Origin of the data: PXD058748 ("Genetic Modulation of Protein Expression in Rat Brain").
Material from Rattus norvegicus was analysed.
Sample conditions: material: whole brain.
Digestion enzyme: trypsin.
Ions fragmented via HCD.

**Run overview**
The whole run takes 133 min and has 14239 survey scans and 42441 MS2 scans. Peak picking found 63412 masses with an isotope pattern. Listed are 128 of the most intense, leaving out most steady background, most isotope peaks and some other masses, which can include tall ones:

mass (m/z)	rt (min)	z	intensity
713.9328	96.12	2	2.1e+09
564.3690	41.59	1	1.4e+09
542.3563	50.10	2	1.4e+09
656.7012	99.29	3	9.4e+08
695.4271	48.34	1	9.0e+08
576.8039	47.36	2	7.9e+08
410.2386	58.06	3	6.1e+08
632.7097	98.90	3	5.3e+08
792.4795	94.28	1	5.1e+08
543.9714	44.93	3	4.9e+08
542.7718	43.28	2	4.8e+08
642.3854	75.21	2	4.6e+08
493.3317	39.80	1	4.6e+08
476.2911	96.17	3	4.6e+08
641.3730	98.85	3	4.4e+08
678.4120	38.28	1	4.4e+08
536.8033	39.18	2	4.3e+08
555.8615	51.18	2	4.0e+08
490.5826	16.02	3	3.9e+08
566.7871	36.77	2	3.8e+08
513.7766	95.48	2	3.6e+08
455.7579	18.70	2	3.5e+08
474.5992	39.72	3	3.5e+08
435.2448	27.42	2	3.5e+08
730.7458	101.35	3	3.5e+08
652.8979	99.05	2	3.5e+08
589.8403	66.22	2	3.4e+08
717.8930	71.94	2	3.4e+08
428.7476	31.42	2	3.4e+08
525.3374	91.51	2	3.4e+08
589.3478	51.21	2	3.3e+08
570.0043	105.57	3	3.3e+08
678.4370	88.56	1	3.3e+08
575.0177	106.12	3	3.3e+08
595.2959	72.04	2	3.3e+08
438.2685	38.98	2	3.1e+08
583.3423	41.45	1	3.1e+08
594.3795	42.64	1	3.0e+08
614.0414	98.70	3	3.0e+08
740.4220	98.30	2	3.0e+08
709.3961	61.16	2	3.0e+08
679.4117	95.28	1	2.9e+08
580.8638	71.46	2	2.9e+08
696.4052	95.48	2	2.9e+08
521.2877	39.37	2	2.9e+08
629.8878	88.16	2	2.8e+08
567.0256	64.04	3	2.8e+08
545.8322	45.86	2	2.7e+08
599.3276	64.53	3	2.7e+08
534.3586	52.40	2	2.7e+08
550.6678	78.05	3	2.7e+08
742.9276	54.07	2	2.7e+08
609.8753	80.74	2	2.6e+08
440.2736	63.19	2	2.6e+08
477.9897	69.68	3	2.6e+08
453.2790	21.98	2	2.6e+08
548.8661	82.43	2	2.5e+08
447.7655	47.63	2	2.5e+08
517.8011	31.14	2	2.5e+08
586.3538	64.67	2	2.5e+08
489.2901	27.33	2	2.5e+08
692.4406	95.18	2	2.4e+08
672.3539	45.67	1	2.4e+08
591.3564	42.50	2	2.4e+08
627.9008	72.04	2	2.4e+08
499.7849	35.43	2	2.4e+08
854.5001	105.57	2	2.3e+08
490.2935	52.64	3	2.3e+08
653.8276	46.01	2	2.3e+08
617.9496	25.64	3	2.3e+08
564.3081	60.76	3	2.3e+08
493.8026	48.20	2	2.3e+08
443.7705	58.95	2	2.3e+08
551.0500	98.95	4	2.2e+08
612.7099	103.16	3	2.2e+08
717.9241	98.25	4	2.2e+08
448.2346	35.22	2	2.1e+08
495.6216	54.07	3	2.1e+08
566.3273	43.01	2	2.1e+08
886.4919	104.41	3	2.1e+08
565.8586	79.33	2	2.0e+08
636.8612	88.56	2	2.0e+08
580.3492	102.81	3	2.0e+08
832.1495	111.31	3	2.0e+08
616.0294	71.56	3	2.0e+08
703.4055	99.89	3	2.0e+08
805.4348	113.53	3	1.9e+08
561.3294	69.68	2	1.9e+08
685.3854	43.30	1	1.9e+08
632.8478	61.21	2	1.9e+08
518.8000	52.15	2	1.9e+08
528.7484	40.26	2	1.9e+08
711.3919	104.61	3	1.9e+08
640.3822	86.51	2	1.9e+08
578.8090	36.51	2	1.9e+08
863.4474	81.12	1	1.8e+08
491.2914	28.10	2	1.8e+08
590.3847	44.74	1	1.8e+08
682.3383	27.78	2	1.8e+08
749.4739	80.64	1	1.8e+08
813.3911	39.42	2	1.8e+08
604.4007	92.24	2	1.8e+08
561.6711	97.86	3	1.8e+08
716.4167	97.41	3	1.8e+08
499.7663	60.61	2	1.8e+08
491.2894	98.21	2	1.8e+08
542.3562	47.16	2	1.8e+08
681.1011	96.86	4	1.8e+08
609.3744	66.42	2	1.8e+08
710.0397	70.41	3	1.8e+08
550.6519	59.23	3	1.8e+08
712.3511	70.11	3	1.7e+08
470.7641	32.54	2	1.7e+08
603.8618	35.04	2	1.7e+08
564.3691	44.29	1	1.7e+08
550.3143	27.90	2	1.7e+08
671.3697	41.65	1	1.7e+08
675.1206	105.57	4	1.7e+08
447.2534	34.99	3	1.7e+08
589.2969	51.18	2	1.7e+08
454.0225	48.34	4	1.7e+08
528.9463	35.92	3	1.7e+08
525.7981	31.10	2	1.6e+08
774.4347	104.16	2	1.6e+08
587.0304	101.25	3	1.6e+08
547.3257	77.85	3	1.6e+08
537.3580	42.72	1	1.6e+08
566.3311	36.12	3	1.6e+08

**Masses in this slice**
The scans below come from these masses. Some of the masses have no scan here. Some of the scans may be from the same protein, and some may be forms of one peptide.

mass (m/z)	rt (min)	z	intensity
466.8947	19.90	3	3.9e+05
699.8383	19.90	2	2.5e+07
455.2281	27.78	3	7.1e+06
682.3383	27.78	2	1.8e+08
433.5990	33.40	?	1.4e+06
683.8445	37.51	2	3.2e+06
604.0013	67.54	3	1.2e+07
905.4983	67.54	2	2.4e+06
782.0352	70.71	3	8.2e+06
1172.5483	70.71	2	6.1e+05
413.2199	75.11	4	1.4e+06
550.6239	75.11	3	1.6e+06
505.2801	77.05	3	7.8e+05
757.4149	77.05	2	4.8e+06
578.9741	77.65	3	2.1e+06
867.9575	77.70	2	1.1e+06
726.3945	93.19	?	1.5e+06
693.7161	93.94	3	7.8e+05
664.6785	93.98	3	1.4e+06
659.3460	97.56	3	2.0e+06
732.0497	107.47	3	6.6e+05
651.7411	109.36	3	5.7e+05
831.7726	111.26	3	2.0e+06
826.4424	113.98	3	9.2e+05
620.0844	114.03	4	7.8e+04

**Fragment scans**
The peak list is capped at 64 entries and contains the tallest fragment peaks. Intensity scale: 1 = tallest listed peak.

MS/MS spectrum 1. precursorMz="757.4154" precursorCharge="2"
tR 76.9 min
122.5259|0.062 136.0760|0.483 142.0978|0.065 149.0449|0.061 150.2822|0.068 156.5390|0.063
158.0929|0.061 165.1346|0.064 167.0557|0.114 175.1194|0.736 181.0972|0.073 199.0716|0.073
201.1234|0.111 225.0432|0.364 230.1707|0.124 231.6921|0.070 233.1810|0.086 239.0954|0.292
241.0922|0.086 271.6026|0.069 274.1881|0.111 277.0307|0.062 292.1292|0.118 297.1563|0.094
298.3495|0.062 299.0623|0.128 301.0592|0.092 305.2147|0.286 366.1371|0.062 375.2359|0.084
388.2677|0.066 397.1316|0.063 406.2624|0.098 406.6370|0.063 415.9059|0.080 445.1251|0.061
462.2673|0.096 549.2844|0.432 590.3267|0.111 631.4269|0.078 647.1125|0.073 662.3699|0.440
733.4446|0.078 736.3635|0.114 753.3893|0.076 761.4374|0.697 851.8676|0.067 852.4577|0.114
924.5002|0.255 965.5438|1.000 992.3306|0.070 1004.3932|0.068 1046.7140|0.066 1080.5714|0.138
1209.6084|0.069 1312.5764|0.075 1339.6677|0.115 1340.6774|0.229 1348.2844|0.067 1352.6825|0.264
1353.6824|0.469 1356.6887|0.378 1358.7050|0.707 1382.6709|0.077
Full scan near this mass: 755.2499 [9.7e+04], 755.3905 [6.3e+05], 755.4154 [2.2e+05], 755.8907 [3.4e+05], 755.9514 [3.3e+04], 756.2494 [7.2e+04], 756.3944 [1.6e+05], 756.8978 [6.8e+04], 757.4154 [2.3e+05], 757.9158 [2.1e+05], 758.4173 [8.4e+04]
What each peak is: 175.12 (y1+ +R); 274.19 (y2+ +V); 375.24 (y3+ +T); 462.27 (y4+ +S); 590.33 (y5+ +Q); 753.39 (y6+ +Y); 852.46 (y7+ +V); 965.54 (y8+ +L); 1080.57 (y9+ +D); 549.28 (b2+ +[TMTpro]-ED); 662.37 (b3+ +L); 761.44 (b4+ +V); 924.50 (b5+ +Y); 158.09 (y1-NH3+); 736.36 (y6-NH3+); 406.26 (a1+); 733.44 (a4+); 201.12 (internal-TV); 292.13 (internal-YQ); 136.08 (Imm-Y); 305.21 (intact tag)
Ranking:
  [TMTpro]-EDLVYQSTVR [99%]
Source protein: Immunoglobulin superfamily member 21 (Igsf21, M0RAS4)

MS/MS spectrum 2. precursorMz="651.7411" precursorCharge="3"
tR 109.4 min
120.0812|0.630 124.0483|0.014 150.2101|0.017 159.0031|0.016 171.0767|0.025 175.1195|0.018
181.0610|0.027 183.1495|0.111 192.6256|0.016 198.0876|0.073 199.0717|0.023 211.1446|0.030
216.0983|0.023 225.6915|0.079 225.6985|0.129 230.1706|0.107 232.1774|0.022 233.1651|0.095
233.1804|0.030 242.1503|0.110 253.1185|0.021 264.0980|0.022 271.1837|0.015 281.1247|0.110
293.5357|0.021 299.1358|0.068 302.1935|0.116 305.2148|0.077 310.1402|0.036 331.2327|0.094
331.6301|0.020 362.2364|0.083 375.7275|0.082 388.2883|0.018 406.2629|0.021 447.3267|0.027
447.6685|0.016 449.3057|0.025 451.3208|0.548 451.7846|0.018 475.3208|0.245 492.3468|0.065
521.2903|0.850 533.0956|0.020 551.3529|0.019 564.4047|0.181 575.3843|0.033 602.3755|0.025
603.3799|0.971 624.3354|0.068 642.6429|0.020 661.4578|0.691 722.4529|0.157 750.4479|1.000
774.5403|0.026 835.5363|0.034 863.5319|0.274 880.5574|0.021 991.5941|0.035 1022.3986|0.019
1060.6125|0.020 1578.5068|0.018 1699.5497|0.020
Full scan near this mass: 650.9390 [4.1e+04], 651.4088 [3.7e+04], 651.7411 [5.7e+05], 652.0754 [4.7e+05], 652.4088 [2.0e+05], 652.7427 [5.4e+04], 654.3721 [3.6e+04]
What each peak is: 451.32 (y1+ +K[TMTpro]); 564.40 (y2+ +L); 661.46 (y3+ +P); 331.23 (y3++); 774.54 (y4+ +L); 362.24 (b1+ +[TMTpro]-G); 475.32 (b2+ +L); 603.38 (b3+ +Q); 750.45 (b4+ +F); 863.53 (b5+ +I); 991.59 (b6+ +Q); 1060.61 (b7-H2O+); 447.33 (a2+); 575.38 (a3+); 722.45 (a4+); 835.54 (a5+); 183.15 (internal-LP-CO); 198.09 (internal-QS-H2O); 211.14 (internal-LP); 216.10 (internal-QS); 242.15 (internal-LQ); 120.08 (Imm-F); 305.21 (intact tag)
Ranking:
  [TMTpro]-GLQFIQSTLPLK[TMTpro] [99%]
Source protein: Zinc finger CCCH-type containing 7B (Zc3h7b, A0ABK0L6W0)

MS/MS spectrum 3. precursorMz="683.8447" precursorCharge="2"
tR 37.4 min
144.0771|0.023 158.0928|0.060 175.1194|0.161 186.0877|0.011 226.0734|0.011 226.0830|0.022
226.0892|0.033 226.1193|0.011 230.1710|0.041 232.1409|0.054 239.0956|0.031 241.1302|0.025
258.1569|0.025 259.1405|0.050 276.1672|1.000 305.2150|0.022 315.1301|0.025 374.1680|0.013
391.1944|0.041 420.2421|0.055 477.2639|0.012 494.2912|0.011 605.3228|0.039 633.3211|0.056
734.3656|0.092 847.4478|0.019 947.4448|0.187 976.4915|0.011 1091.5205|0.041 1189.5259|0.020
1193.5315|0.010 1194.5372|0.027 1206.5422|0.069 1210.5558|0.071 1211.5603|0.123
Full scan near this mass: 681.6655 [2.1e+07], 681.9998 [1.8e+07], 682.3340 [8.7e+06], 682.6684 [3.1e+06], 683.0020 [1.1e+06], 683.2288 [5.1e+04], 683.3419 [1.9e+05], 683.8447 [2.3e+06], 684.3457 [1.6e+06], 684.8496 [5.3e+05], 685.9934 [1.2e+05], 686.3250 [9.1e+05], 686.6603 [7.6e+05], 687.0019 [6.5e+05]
What each peak is: 175.12 (y1+ +R); 276.17 (y2+ +T); 391.19 (y3+ +D); 633.32 (y5+ +LE); 947.44 (y8+ +GQE); 420.24 (b1+ +[TMTpro]-D); 477.26 (b2+ +G); 605.32 (b3+ +Q); 734.37 (b4+ +E); 847.45 (b5+ +L); 976.49 (b6+ +E); 1091.52 (b7+ +D); 158.09 (y1-NH3+); 258.16 (y2-H2O+); 259.14 (y2-NH3+); 374.17 (y3-NH3+); 186.09 (internal-GQ); 315.13 (internal-GQE); 305.22 (intact tag)
Ranking:
  [TMTpro]-DGQELEDTR [99%]
Source protein: Nidogen 1 (Nid1, F1LM84)

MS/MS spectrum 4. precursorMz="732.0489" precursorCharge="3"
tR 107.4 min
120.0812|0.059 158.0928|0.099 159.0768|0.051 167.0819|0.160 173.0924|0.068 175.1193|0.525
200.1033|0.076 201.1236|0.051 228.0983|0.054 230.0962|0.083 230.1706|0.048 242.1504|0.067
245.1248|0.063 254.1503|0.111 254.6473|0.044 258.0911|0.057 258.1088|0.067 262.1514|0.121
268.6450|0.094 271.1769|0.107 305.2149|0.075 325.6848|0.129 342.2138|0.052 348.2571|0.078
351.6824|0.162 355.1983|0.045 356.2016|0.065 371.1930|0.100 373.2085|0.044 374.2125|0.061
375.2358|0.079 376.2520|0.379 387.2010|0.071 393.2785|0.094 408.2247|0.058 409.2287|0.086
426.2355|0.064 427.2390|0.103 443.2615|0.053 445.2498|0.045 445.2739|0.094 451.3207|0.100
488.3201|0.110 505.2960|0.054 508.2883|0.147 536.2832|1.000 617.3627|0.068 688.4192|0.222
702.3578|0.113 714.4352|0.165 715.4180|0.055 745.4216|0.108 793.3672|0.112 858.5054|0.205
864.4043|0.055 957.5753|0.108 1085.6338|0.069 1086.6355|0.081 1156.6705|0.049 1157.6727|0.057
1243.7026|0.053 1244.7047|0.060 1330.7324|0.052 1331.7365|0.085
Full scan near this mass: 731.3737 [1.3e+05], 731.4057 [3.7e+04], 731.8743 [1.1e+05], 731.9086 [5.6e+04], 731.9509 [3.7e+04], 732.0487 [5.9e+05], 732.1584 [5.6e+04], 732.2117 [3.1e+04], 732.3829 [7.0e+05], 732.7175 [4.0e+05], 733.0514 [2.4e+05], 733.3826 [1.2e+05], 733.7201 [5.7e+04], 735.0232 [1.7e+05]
What each peak is: 175.12 (y1+ +R); 262.15 (y2+ +S); 375.24 (y3+ +L); 488.32 (y4+ +L); 617.36 (y5+ +E); 745.42 (y6+ +Q); 858.51 (y7+ +L); 957.58 (y8+ +V); 1085.63 (y9+ +Q); 1156.67 (y10+ +A); 1243.70 (y11+ +S); 1330.73 (y12+ +S); 376.25 (b1+ +[TMTpro]-A); 536.28 (b2+ +C[Carbamidomethyl]); 793.37 (b4+ +PC[Carbamidomethyl]); 864.40 (b5+ +A); 158.09 (y1-NH3+); 245.12 (y2-NH3+); 348.26 (a1+); 508.29 (a2+); 159.08 (internal-AS); 200.10 (internal-AQ); 201.12 (internal-LS); 230.10 (internal-C[Carbamidomethyl]P-CO); 242.15 (internal-LQ); 258.09 (internal-C[Carbamidomethyl]P); 258.11 (internal-QE); 371.19 (internal-LQE); 305.21 (intact tag); 1086.64 (y9+ 13C); 1157.67 (y10+ 13C); 1244.70 (y11+ 13C); 1331.74 (y12+ 13C)
Ranking:
  [TMTpro]-AC[Carbamidomethyl]PC[Carbamidomethyl]ASSAQVLQELLSR [99%]
Source protein: Tenascin-R (Tnr, Q05546)

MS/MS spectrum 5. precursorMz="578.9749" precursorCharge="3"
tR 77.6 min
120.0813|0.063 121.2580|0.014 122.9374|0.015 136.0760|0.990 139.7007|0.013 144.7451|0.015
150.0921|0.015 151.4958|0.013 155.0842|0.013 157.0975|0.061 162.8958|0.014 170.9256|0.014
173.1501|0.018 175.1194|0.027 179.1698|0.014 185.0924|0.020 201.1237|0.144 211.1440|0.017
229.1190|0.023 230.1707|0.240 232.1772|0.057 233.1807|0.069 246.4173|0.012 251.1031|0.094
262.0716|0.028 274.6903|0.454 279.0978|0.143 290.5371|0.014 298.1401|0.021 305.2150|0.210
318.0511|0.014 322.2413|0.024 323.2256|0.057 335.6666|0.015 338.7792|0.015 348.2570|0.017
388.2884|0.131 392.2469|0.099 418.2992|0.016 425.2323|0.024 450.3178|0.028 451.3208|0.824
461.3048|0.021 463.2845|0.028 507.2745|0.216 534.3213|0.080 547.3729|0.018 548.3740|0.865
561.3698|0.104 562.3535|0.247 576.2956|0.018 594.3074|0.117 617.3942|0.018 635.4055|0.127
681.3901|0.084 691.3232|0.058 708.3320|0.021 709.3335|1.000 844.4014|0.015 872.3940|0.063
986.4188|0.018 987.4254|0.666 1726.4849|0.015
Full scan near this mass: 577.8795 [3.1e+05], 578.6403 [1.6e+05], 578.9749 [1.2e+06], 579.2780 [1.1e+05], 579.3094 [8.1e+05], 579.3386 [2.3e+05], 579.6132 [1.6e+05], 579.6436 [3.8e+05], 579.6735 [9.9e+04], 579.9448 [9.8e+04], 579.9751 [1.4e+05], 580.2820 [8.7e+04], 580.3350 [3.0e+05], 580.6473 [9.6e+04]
What each peak is: 451.32 (y1+ +K[TMTpro]); 548.37 (y2+ +P); 274.69 (y2++); 635.41 (y3+ +S); 392.25 (b1+ +[TMTpro]-S); 507.27 (b2+ +D); 594.31 (b3+ +S); 709.33 (b4+ +D); 872.39 (b5+ +Y); 987.43 (b6+ +D); 617.39 (y3-H2O+); 576.30 (b3-H2O+); 691.32 (b4-H2O+); 844.40 (a5+); 157.10 (internal-SP-CO); 185.09 (internal-SP); 201.12 (internal-LS); 229.12 (internal-DL); 251.10 (internal-DY-CO); 279.10 (internal-DY); 136.08 (Imm-Y); 305.22 (intact tag)
Ranking:
  [TMTpro]-SDSDYDLSPK[TMTpro] [99%]
Source protein: 3',5'-cyclic-AMP phosphodiesterase 4B (Pde4b, P14646) (or a close relative)

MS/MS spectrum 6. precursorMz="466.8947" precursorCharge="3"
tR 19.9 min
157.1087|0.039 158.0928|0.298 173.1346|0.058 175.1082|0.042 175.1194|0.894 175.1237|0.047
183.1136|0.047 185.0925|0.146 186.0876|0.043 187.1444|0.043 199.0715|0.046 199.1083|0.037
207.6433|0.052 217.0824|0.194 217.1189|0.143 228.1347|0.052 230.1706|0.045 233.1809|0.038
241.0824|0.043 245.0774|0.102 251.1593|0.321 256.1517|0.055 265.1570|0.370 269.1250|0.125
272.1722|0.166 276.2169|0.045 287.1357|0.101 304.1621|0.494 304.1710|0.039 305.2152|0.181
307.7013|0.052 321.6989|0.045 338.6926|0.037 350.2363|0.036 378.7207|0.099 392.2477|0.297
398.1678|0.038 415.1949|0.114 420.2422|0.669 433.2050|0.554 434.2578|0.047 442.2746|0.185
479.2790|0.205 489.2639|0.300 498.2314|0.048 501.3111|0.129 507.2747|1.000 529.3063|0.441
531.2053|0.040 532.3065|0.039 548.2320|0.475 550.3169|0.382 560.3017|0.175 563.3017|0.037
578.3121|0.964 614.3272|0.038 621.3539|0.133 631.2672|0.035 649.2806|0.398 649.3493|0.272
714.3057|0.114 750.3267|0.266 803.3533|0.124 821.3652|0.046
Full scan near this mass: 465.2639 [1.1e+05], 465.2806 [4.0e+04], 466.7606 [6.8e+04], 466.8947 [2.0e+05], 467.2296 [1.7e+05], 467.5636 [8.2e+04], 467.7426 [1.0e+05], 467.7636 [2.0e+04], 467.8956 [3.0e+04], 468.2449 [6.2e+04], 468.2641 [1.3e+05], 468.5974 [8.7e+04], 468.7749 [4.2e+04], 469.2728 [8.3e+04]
What each peak is: 175.12 (y1+ +R); 304.16 (y2+ +E); 433.21 (y3+ +E); 548.23 (y4+ +D); 649.28 (y5+ +T); 750.33 (y6+ +T); 821.37 (y7+ +A); 420.24 (b1+ +[TMTpro]-D); 507.27 (b2+ +S); 578.31 (b3+ +A); 649.35 (b4+ +A); 157.11 (y1-H2O+); 158.09 (y1-NH3+); 287.14 (y2-NH3+); 415.19 (y3-H2O+); 531.21 (y4-NH3+); 631.27 (y5-H2O+); 803.35 (y7-H2O+); 489.26 (b2-H2O+); 560.30 (b3-H2O+); 392.25 (a1+); 479.28 (a2+); 550.32 (a3+); 621.35 (a4+); 199.07 (internal-TD-H2O); 217.08 (internal-TD); 245.08 (internal-DE); 305.22 (intact tag)
Ranking:
  [TMTpro]-DSAATTDEER [99%]
Source protein: DNA damage-binding protein 1 (Ddb1, Q9ESW0)

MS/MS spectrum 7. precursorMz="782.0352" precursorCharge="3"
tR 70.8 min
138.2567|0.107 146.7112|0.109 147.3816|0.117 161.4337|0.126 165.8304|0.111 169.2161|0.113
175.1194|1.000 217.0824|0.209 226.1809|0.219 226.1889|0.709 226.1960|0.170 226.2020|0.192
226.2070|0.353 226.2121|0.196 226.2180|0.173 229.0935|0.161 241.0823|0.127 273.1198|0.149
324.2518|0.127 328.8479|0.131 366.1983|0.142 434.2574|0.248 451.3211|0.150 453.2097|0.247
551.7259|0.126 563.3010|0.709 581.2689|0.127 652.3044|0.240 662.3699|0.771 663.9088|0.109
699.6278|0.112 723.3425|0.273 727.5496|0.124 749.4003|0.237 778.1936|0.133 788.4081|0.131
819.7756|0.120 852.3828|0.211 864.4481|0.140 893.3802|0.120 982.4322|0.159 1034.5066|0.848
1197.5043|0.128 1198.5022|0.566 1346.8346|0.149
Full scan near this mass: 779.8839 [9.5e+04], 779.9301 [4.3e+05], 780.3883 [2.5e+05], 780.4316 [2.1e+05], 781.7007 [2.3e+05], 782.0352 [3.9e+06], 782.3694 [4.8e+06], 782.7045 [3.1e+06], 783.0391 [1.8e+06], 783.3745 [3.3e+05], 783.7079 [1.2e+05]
What each peak is: 175.12 (y1+ +R); 453.21 (y3+ +YD); 581.27 (y4+ +Q); 652.30 (y5+ +A); 723.34 (y6+ +A); 852.38 (y7+ +E); 1197.50 (y10+ +SEE); 434.26 (b1+ +[TMTpro]-E); 563.30 (b2+ +E); 662.37 (b3+ +V); 749.40 (b4+ +S); 1034.51 (b9+); 273.12 (y2-NH3+); 788.41 (b5-H2O+); 217.08 (internal-SE); 229.09 (internal-GGGG)
Ranking:
  [TMTpro]-EEVSGGGGGISEEEAAQYDR [99%]
Source protein: SUMO-activating enzyme subunit 1 (Sae1, Q6AXQ0)

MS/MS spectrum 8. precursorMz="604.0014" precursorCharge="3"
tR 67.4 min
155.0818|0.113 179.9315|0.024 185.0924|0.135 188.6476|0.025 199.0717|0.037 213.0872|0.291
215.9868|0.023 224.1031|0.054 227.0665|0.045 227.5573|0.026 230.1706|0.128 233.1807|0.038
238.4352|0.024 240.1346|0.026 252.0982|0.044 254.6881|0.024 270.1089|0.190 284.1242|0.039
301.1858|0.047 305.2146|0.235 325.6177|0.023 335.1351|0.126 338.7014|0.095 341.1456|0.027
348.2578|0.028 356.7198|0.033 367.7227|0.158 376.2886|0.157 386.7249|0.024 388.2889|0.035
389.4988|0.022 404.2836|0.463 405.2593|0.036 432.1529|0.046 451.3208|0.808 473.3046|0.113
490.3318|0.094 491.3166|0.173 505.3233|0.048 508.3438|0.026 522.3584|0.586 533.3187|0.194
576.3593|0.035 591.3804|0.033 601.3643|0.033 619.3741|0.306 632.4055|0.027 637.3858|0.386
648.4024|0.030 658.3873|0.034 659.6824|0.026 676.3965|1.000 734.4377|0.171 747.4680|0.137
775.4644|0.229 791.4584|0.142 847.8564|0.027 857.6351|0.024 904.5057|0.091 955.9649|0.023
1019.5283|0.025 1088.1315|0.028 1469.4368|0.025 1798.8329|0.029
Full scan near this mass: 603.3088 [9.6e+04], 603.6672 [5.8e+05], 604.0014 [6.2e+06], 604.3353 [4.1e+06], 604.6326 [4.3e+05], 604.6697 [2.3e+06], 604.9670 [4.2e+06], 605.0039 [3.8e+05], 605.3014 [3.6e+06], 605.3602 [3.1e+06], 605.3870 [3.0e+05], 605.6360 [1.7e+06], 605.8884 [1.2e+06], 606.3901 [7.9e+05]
What each peak is: 451.32 (y1+ +K[TMTpro]); 522.36 (y2+ +A); 637.39 (y3+ +D); 734.44 (y4+ +P); 367.72 (y4++); 791.46 (y5+ +G); 404.28 (b1+ +[TMTpro]-V); 491.32 (b2+ +S); 619.37 (b3+ +Q); 676.40 (b4+ +G); 775.46 (b5+ +V); 904.51 (b6+ +E); 1019.53 (b7+ +D); 473.30 (b2-H2O+); 601.36 (b3-H2O+); 658.39 (b4-H2O+); 376.29 (a1+); 591.38 (a3+); 648.40 (a4+); 747.47 (a5+); 155.08 (internal-GP); 185.09 (internal-PD-CO); 213.09 (internal-PD); 270.11 (internal-DGP); 284.12 (internal-PDA); 341.15 (internal-GPDA); 305.21 (intact tag)
Ranking:
  [TMTpro]-VSQGVEDGPDAK[TMTpro] [99%]
Source protein: SUMO-activating enzyme subunit 1 (Sae1, Q6AXQ0)

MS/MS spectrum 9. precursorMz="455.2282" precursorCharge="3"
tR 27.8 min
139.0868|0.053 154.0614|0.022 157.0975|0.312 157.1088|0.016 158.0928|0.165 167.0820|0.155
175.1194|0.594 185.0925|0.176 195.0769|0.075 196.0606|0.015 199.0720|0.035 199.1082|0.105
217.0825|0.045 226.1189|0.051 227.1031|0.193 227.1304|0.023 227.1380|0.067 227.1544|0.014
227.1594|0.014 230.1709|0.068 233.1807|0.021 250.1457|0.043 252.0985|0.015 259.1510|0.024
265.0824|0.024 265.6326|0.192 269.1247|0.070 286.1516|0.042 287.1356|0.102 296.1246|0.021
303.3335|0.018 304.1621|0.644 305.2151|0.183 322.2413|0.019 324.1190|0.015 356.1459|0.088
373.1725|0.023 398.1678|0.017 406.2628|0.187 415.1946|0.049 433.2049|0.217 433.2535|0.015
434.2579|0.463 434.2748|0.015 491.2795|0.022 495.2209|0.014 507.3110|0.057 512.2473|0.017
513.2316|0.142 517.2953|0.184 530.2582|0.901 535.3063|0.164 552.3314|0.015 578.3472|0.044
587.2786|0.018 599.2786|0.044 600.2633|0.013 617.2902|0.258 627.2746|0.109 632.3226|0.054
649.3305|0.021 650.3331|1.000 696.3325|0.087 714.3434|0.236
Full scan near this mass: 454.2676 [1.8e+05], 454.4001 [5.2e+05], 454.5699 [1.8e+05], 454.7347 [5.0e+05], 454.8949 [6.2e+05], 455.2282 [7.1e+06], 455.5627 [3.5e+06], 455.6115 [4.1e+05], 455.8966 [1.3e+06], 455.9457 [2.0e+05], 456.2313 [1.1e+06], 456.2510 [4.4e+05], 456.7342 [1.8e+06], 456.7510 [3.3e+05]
What each peak is: 175.12 (y1+ +R); 304.16 (y2+ +E); 433.20 (y3+ +E); 530.26 (y4+ +P); 265.63 (y4++); 617.29 (y5+ +S); 714.34 (y6+ +P); 434.26 (b1+ +[TMTpro]-E); 535.31 (b2+ +T); 650.33 (b3+ +D); 157.11 (y1-H2O+); 158.09 (y1-NH3+); 286.15 (y2-H2O+); 287.14 (y2-NH3+); 415.19 (y3-H2O+); 512.25 (y4-H2O+); 513.23 (y4-NH3+); 599.28 (y5-H2O+); 600.26 (y5-NH3+); 696.33 (y6-H2O+); 517.30 (b2-H2O+); 632.32 (b3-H2O+); 406.26 (a1+); 507.31 (a2+); 157.10 (internal-PS-CO); 167.08 (internal-PS-H2O); 185.09 (internal-PS); 199.07 (internal-TD-H2O); 199.11 (internal-PE-CO); 217.08 (internal-TD); 227.10 (internal-PE); 356.15 (internal-PEE); 305.22 (intact tag)
Ranking:
  [TMTpro]-ETDPSPEER [99%]
Source protein: Band 4.1-like protein 1 (Epb41l1, Q9WTP0)

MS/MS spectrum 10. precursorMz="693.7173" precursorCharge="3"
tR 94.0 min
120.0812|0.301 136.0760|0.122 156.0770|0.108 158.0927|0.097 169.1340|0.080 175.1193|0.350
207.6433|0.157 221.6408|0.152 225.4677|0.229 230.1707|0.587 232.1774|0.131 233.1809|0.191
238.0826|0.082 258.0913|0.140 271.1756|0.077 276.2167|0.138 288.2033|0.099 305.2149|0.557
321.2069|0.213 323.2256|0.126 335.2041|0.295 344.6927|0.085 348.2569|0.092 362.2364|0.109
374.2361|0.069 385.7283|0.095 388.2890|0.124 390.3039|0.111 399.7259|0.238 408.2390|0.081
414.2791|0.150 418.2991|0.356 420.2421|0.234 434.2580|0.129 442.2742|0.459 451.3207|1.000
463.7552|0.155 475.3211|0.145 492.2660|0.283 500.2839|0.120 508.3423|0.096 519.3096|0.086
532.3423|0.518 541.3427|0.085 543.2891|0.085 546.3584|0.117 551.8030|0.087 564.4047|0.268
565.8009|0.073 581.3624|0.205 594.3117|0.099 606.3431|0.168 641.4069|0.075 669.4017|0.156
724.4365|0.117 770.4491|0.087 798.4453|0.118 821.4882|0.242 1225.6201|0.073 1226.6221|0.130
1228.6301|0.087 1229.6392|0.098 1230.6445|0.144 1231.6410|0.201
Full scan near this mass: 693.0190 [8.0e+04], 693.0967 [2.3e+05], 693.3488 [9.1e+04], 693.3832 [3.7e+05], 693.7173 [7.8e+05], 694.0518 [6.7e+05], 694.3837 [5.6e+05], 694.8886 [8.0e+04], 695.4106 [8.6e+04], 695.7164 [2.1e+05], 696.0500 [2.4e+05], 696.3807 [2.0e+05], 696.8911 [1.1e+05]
What each peak is: 451.32 (y1+ +K[TMTpro]); 564.40 (y2+ +L); 724.44 (y3+ +C[Carbamidomethyl]); 821.49 (y4+ +P); 362.24 (b1+ +[TMTpro]-G); 475.32 (b2+ +L); 532.34 (b3+ +G); 669.40 (b4+ +H); 335.20 (b4++); 798.45 (b5+ +E); 399.73 (b5++); 463.76 (b6++ +Q); 492.27 (b7++ +G); 565.80 (b8++ +F); 594.31 (b9++ +G); 641.41 (a4+); 770.45 (a5+); 120.08 (Imm-F); 305.21 (intact tag)
Ranking:
  [TMTpro]-GLGHEQGFGAPC[Carbamidomethyl]LK[TMTpro] [99%]
Source protein: Testin (Tes, Q2LAP6)

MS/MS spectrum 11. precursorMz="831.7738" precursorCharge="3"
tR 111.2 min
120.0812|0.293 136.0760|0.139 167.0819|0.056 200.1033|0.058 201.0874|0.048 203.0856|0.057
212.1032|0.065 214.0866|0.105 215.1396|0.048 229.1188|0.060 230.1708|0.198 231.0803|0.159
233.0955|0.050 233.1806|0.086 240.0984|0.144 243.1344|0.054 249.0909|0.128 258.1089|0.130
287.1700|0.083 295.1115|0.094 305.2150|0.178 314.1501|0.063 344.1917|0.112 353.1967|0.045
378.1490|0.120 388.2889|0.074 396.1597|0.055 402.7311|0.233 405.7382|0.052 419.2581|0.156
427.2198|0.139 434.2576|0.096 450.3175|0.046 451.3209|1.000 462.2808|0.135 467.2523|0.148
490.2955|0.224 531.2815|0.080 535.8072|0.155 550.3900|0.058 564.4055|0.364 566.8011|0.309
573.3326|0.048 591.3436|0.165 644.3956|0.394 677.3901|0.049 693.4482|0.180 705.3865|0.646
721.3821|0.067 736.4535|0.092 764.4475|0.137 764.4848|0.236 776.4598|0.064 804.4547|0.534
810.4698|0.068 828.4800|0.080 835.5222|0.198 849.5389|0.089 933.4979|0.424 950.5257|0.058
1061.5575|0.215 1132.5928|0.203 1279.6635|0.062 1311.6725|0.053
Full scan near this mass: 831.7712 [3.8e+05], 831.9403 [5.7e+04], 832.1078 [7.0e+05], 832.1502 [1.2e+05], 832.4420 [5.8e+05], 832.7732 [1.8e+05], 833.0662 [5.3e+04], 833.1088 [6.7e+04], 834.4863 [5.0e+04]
What each peak is: 451.32 (y1+ +K[TMTpro]); 564.41 (y2+ +I); 693.45 (y3+ +E); 764.48 (y4+ +A); 835.52 (y5+ +A); 419.26 (b1+ +[TMTpro]-N); 490.30 (b2+ +A); 591.34 (b3+ +T); 705.39 (b4+ +N); 804.45 (b5+ +V); 933.50 (b6+ +E); 1061.56 (b7+ +Q); 1132.59 (b8+ +A); 1279.66 (b9+ +F); 573.33 (b3-H2O+); 677.39 (a4+); 776.46 (a5+); 200.10 (internal-QA); 201.09 (internal-AE); 215.14 (internal-EI-CO); 229.12 (internal-VE); 231.08 (internal-TM[Oxidation]-H2O); 233.10 (internal-MT); 240.10 (internal-EQ-H2O); 243.13 (internal-EI); 249.09 (internal-TM[Oxidation]); 258.11 (internal-EQ); 120.08 (Imm-F); 305.22 (intact tag)
Ranking:
  [TMTpro]-NATNVEQAFMTM[Oxidation]AAEIK[TMTpro] [55%]
  [TMTpro]-NATNVEQAFM[Oxidation]TMAAEIK[TMTpro] [40%]
Too few site-determining ions to place the modification firmly.
Source protein: Ras-related protein Rab-1B (Rab1b, P10536)

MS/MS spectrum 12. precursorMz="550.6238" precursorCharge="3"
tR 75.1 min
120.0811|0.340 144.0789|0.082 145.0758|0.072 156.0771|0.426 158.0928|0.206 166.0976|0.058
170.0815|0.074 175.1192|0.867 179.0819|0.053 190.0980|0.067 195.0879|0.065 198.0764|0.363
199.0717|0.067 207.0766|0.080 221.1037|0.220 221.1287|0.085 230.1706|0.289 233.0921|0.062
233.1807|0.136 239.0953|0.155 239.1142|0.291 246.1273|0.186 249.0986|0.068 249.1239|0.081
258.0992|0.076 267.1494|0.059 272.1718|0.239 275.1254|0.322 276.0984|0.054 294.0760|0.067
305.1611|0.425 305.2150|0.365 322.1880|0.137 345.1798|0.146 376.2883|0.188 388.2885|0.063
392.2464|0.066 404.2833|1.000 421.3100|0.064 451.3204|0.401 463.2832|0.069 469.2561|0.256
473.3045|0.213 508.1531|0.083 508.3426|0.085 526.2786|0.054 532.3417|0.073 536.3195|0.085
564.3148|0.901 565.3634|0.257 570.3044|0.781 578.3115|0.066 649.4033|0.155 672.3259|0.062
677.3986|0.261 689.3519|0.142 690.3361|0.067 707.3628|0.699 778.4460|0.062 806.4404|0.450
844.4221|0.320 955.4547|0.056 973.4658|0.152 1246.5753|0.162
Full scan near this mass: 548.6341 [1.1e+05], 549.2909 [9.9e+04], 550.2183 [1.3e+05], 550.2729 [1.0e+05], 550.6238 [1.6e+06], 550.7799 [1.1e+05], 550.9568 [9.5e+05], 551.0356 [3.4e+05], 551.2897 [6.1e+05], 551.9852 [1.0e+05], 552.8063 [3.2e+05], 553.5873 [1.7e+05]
What each peak is: 175.12 (y1+ +R); 322.19 (y2+ +F); 469.26 (y3+ +F); 570.30 (y4+ +T); 707.36 (y5+ +H); 844.42 (y6+ +H); 973.47 (y7+ +E); 1246.58 (y9+ +C[Carbamidomethyl]I); 404.28 (b1+ +[TMTpro]-V); 564.31 (b2+ +C[Carbamidomethyl]); 677.40 (b3+ +I); 806.44 (b4+ +E); 158.09 (y1-NH3+); 305.16 (y2-NH3+); 689.35 (y5-H2O+); 690.34 (y5-NH3+); 345.18 (y5-H2O++); 955.45 (y7-H2O+); 376.29 (a1+); 536.32 (a2+); 649.40 (a3+); 778.45 (a4+); 221.10 (internal-HT-H2O); 221.13 (internal-TF-CO); 239.11 (internal-HT); 249.12 (internal-TF); 275.13 (internal-HH); 120.08 (Imm-F); 305.22 (intact tag)
Ranking:
  [TMTpro]-VC[Carbamidomethyl]IEHHTFFR [99%]
Source protein: Band 4.1-like protein 1 (Epb41l1, Q9WTP0)

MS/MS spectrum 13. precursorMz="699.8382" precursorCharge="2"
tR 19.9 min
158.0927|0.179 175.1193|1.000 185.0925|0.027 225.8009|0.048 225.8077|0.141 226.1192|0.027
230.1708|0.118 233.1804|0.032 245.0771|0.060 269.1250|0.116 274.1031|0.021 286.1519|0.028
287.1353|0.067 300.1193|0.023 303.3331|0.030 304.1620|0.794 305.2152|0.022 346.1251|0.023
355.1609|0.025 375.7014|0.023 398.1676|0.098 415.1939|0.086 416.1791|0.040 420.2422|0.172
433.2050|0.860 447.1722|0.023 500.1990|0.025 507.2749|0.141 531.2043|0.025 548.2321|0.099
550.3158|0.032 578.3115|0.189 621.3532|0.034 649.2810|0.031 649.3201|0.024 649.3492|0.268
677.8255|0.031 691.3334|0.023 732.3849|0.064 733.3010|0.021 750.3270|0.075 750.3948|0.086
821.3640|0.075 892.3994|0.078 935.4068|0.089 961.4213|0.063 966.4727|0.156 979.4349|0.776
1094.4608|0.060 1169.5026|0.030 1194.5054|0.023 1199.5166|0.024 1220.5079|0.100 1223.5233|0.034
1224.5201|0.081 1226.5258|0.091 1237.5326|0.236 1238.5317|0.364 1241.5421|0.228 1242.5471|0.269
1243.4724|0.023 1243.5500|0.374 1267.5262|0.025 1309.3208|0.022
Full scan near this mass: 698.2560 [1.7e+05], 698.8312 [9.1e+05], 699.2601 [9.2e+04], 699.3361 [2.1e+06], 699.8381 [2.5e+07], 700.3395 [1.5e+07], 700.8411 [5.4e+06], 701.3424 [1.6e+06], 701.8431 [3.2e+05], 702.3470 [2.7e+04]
Same neutral mass as scan 6, at another charge and at about the same time. The peaks in common include scan 6's b4+, y1+, y2+, y3+, y4+, y5+, y6+ and y7+.
What each peak is: 175.12 (y1+ +R); 304.16 (y2+ +E); 433.21 (y3+ +E); 548.23 (y4+ +D); 649.28 (y5+ +T); 750.33 (y6+ +T); 821.36 (y7+ +A); 892.40 (y8+ +A); 979.43 (y9+ +S); 420.24 (b1+ +[TMTpro]-D); 507.27 (b2+ +S); 578.31 (b3+ +A); 649.35 (b4+ +A); 750.39 (b5+ +T); 966.47 (b7+ +TD); 158.09 (y1-NH3+); 286.15 (y2-H2O+); 287.14 (y2-NH3+); 415.19 (y3-H2O+); 416.18 (y3-NH3+); 531.20 (y4-NH3+); 733.30 (y6-NH3+); 961.42 (y9-H2O+); 732.38 (b5-H2O+); 550.32 (a3+); 621.35 (a4+); 245.08 (internal-DE); 346.13 (internal-TDE); 447.17 (internal-TTDE); 305.22 (intact tag)
Ranking:
  [TMTpro]-DSAATTDEER [99%]
Source protein: DNA damage-binding protein 1 (Ddb1, Q9ESW0)

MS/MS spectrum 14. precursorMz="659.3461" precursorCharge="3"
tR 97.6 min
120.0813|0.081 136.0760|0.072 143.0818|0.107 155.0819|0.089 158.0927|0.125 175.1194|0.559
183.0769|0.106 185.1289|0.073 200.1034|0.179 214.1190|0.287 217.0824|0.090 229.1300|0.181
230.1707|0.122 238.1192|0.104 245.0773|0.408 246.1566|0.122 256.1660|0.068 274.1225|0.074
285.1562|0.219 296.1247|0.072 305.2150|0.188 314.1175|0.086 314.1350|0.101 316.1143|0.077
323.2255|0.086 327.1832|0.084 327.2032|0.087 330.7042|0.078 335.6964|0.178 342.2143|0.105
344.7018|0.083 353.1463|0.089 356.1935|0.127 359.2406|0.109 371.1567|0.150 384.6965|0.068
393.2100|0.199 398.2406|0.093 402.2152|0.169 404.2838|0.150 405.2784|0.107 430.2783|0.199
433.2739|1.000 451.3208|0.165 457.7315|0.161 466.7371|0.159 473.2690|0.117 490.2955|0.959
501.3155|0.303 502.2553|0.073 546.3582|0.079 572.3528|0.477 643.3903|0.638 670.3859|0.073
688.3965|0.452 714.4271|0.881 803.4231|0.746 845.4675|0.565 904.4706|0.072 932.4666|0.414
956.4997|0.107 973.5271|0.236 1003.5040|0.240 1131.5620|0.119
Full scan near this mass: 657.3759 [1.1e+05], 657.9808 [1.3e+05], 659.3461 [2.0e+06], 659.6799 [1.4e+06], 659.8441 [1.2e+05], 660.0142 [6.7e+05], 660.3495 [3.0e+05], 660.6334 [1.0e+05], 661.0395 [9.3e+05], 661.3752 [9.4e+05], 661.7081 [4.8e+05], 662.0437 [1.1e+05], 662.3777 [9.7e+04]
What each peak is: 175.12 (y1+ +R); 246.16 (y2+ +A); 359.24 (y3+ +L); 430.28 (y4+ +A); 501.32 (y5+ +A); 572.35 (y6+ +A); 643.39 (y7+ +A); 714.43 (y8+ +A); 845.47 (y9+ +M); 973.53 (y10+ +Q); 433.27 (b1+ +[TMTpro]-Q); 490.30 (b2+ +G); 688.40 (b4+ +PT); 803.42 (b5+ +D); 932.47 (b6+ +E); 1003.50 (b7+ +A); 1131.56 (b8+ +Q); 158.09 (y1-NH3+); 229.13 (y2-NH3+); 342.21 (y3-NH3+); 956.50 (y10-NH3+); 473.27 (b2-NH3+); 670.39 (b4-H2O+); 405.28 (a1+); 904.47 (a6+); 143.08 (internal-AA); 155.08 (internal-GP); 185.13 (internal-AL); 200.10 (internal-AQ); 214.12 (internal-AAA); 217.08 (internal-TD); 245.08 (internal-DE); 256.17 (internal-AAL); 274.12 (internal-MAA); 285.16 (internal-AAAA); 296.12 (internal-PTD-H2O); 314.14 (internal-PTD); 316.11 (internal-DEA); 327.20 (internal-AAAL); 371.16 (internal-GPTD); 305.22 (intact tag)
Ranking:
  [TMTpro]-QGPTDEAQMAAAAALAR [99%]
Source protein: UBX domain protein 6 (Ubxn6, A0A0G2K012)

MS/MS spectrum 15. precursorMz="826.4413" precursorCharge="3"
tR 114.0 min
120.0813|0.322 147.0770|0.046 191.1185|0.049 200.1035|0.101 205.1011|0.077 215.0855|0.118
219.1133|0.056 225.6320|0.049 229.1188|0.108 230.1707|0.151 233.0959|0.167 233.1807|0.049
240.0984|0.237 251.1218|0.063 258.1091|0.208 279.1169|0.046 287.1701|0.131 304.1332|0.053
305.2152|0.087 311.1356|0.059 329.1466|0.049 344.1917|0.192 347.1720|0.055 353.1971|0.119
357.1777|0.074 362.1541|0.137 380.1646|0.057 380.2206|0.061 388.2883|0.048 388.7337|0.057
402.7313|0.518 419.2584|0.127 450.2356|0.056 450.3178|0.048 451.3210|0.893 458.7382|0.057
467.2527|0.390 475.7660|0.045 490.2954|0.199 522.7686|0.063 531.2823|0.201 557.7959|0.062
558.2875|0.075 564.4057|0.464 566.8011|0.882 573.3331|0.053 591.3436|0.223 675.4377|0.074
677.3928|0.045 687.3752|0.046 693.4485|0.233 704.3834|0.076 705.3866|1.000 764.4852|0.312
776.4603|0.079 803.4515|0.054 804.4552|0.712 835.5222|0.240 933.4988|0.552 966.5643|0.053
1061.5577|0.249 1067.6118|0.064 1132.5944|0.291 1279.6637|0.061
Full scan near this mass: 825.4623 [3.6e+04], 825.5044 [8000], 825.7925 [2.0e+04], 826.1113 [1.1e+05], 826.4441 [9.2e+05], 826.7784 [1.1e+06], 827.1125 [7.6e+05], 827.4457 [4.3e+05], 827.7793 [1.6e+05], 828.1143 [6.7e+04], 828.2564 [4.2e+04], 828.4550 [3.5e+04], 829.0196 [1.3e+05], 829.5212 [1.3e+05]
What each peak is: 451.32 (y1+ +K[TMTpro]); 564.41 (y2+ +I); 693.45 (y3+ +E); 764.49 (y4+ +A); 835.52 (y5+ +A); 966.56 (y6+ +M); 1067.61 (y7+ +T); 419.26 (b1+ +[TMTpro]-N); 490.30 (b2+ +A); 591.34 (b3+ +T); 705.39 (b4+ +N); 804.46 (b5+ +V); 933.50 (b6+ +E); 1061.56 (b7+ +Q); 1132.59 (b8+ +A); 1279.66 (b9+ +F); 675.44 (y3-H2O+); 573.33 (b3-H2O+); 687.38 (b4-H2O+); 677.39 (a4+); 776.46 (a5+); 191.12 (internal-AF-CO); 200.10 (internal-QA); 205.10 (internal-MT-CO); 215.09 (internal-MT-H2O); 219.11 (internal-AF); 229.12 (internal-VE); 233.10 (internal-MT); 240.10 (internal-EQ-H2O); 251.12 (internal-FM-CO); 258.11 (internal-EQ); 279.12 (internal-FM); 304.13 (internal-TMA); 311.14 (internal-EQA-H2O); 329.15 (internal-EQA); 347.17 (internal-QAF); 357.18 (internal-VEQ); 362.15 (internal-FMT-H2O); 380.16 (internal-FMT); 120.08 (Imm-F); 305.22 (intact tag)
Ranking:
  [TMTpro]-NATNVEQAFMTMAAEIK[TMTpro] [99%]
Source protein: Ras-related protein Rab-1B (Rab1b, P10536)

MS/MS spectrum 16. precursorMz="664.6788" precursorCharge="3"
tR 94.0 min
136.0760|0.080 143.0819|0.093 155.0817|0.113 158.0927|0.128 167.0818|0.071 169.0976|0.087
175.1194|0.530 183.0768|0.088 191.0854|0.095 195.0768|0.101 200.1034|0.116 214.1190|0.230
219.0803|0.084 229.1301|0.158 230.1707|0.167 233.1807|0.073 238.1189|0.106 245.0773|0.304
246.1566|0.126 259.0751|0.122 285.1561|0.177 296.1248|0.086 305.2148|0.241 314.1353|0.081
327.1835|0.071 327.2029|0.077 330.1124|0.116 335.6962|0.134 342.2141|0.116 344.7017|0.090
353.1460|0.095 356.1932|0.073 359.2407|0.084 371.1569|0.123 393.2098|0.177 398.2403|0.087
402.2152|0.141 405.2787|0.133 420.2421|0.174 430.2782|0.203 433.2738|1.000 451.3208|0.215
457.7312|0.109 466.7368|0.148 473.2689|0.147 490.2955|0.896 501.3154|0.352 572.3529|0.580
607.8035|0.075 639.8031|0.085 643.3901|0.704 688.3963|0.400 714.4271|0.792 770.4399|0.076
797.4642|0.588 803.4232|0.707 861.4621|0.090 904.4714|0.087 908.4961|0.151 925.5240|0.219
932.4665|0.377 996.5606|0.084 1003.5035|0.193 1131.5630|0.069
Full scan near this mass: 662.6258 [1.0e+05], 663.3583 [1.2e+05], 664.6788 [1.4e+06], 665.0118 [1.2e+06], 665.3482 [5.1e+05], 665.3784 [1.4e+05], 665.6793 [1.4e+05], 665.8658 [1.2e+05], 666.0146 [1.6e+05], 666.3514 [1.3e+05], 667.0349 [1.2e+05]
Compared with scan 14, this peptide measures about 16.00 Da heavier. Recurring here: that scan's y1+, y2+, y3+, y4+, y5+, y6+, y7+ and y8+. Moved by the same mass: scan 14's y9+ to 861.46.
What each peak is: 175.12 (y1+ +R); 246.16 (y2+ +A); 359.24 (y3+ +L); 430.28 (y4+ +A); 501.32 (y5+ +A); 572.35 (y6+ +A); 643.39 (y7+ +A); 714.43 (y8+ +A); 861.46 (y9+ +M[Oxidation]); 433.27 (b1+ +[TMTpro]-Q); 490.30 (b2+ +G); 688.40 (b4+ +PT); 803.42 (b5+ +D); 932.47 (b6+ +E); 1003.50 (b7+ +A); 1131.56 (b8+ +Q); 158.09 (y1-NH3+); 229.13 (y2-NH3+); 342.21 (y3-NH3+); 797.46 (y9-CH4SO+); 925.52 (y10-CH4SO+); 996.56 (y11-CH4SO+); 473.27 (b2-NH3+); 405.28 (a1+); 904.47 (a6+); 143.08 (internal-AA); 155.08 (internal-GP); 191.09 (internal-M[Oxidation]A-CO); 200.10 (internal-AQ); 214.12 (internal-AAA); 219.08 (internal-M[Oxidation]A); 245.08 (internal-DE); 285.16 (internal-AAAA); 296.12 (internal-PTD-H2O); 314.14 (internal-PTD); 327.20 (internal-AAAL); 371.16 (internal-GPTD); 305.21 (intact tag)
Ranking:
  [TMTpro]-QGPTDEAQM[Oxidation]AAAAALAR [99%]
Source protein: UBX domain protein 6 (Ubxn6, A0A0G2K012)

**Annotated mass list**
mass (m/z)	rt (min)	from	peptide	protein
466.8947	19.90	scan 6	[TMTpro]-DSAATTDEER	Ddb1
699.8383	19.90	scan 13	[TMTpro]-DSAATTDEER	Ddb1
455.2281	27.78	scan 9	[TMTpro]-ETDPSPEER	Epb41l1
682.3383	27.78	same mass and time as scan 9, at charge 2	[TMTpro]-ETDPSPEER	Epb41l1
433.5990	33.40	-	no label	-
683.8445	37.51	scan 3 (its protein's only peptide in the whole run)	[TMTpro]-DGQELEDTR	Nid1 (rests on one peptide)
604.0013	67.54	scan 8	[TMTpro]-VSQGVEDGPDAK[TMTpro]	Sae1
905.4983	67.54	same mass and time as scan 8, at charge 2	[TMTpro]-VSQGVEDGPDAK[TMTpro]	Sae1
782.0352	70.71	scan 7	[TMTpro]-EEVSGGGGGISEEEAAQYDR	Sae1
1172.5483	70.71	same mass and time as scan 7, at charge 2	[TMTpro]-EEVSGGGGGISEEEAAQYDR	Sae1
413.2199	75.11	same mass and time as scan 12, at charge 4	[TMTpro]-VC[Carbamidomethyl]IEHHTFFR	Epb41l1
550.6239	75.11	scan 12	[TMTpro]-VC[Carbamidomethyl]IEHHTFFR	Epb41l1
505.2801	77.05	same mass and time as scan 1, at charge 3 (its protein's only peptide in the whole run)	[TMTpro]-EDLVYQSTVR	Igsf21 (rests on one peptide)
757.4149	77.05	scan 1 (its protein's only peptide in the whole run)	[TMTpro]-EDLVYQSTVR	Igsf21 (rests on one peptide)
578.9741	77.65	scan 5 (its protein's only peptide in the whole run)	[TMTpro]-SDSDYDLSPK[TMTpro]	Pde4b (or a close relative) (rests on one peptide)
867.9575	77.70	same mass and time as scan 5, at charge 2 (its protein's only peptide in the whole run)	[TMTpro]-SDSDYDLSPK[TMTpro]	Pde4b (or a close relative) (rests on one peptide)
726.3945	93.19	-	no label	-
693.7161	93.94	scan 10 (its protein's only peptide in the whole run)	[TMTpro]-GLGHEQGFGAPC[Carbamidomethyl]LK[TMTpro]	Tes (rests on one peptide)
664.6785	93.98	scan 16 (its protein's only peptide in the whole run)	[TMTpro]-QGPTDEAQM[Oxidation]AAAAALAR	Ubxn6 (rests on one peptide)
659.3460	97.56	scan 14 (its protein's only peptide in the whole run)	[TMTpro]-QGPTDEAQMAAAAALAR	Ubxn6 (rests on one peptide)
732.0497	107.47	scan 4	[TMTpro]-AC[Carbamidomethyl]PC[Carbamidomethyl]ASSAQVLQELLSR	Tnr
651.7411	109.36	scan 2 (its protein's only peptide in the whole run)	[TMTpro]-GLQFIQSTLPLK[TMTpro]	Zc3h7b (rests on one peptide)
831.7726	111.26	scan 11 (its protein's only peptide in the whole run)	[TMTpro]-NATNVEQAFMTM[Oxidation]AAEIK[TMTpro] (site uncertain)	Rab1b (rests on one peptide)
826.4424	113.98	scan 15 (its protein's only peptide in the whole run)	[TMTpro]-NATNVEQAFMTMAAEIK[TMTpro]	Rab1b (rests on one peptide)
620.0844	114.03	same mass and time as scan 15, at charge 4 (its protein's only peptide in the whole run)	[TMTpro]-NATNVEQAFMTMAAEIK[TMTpro]	Rab1b (rests on one peptide)

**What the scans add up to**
- Scans 7 and 8: 2 peptides of SUMO-activating enzyme subunit 1 (Sae1, Q6AXQ0). These scans cover residues 5-24 and 187-198 of its 349 residues.
- Scans 9 and 12: 2 peptides of Band 4.1-like protein 1 (Epb41l1, Q9WTP0). These scans cover residues 366-375 and 864-872 of its 879 residues.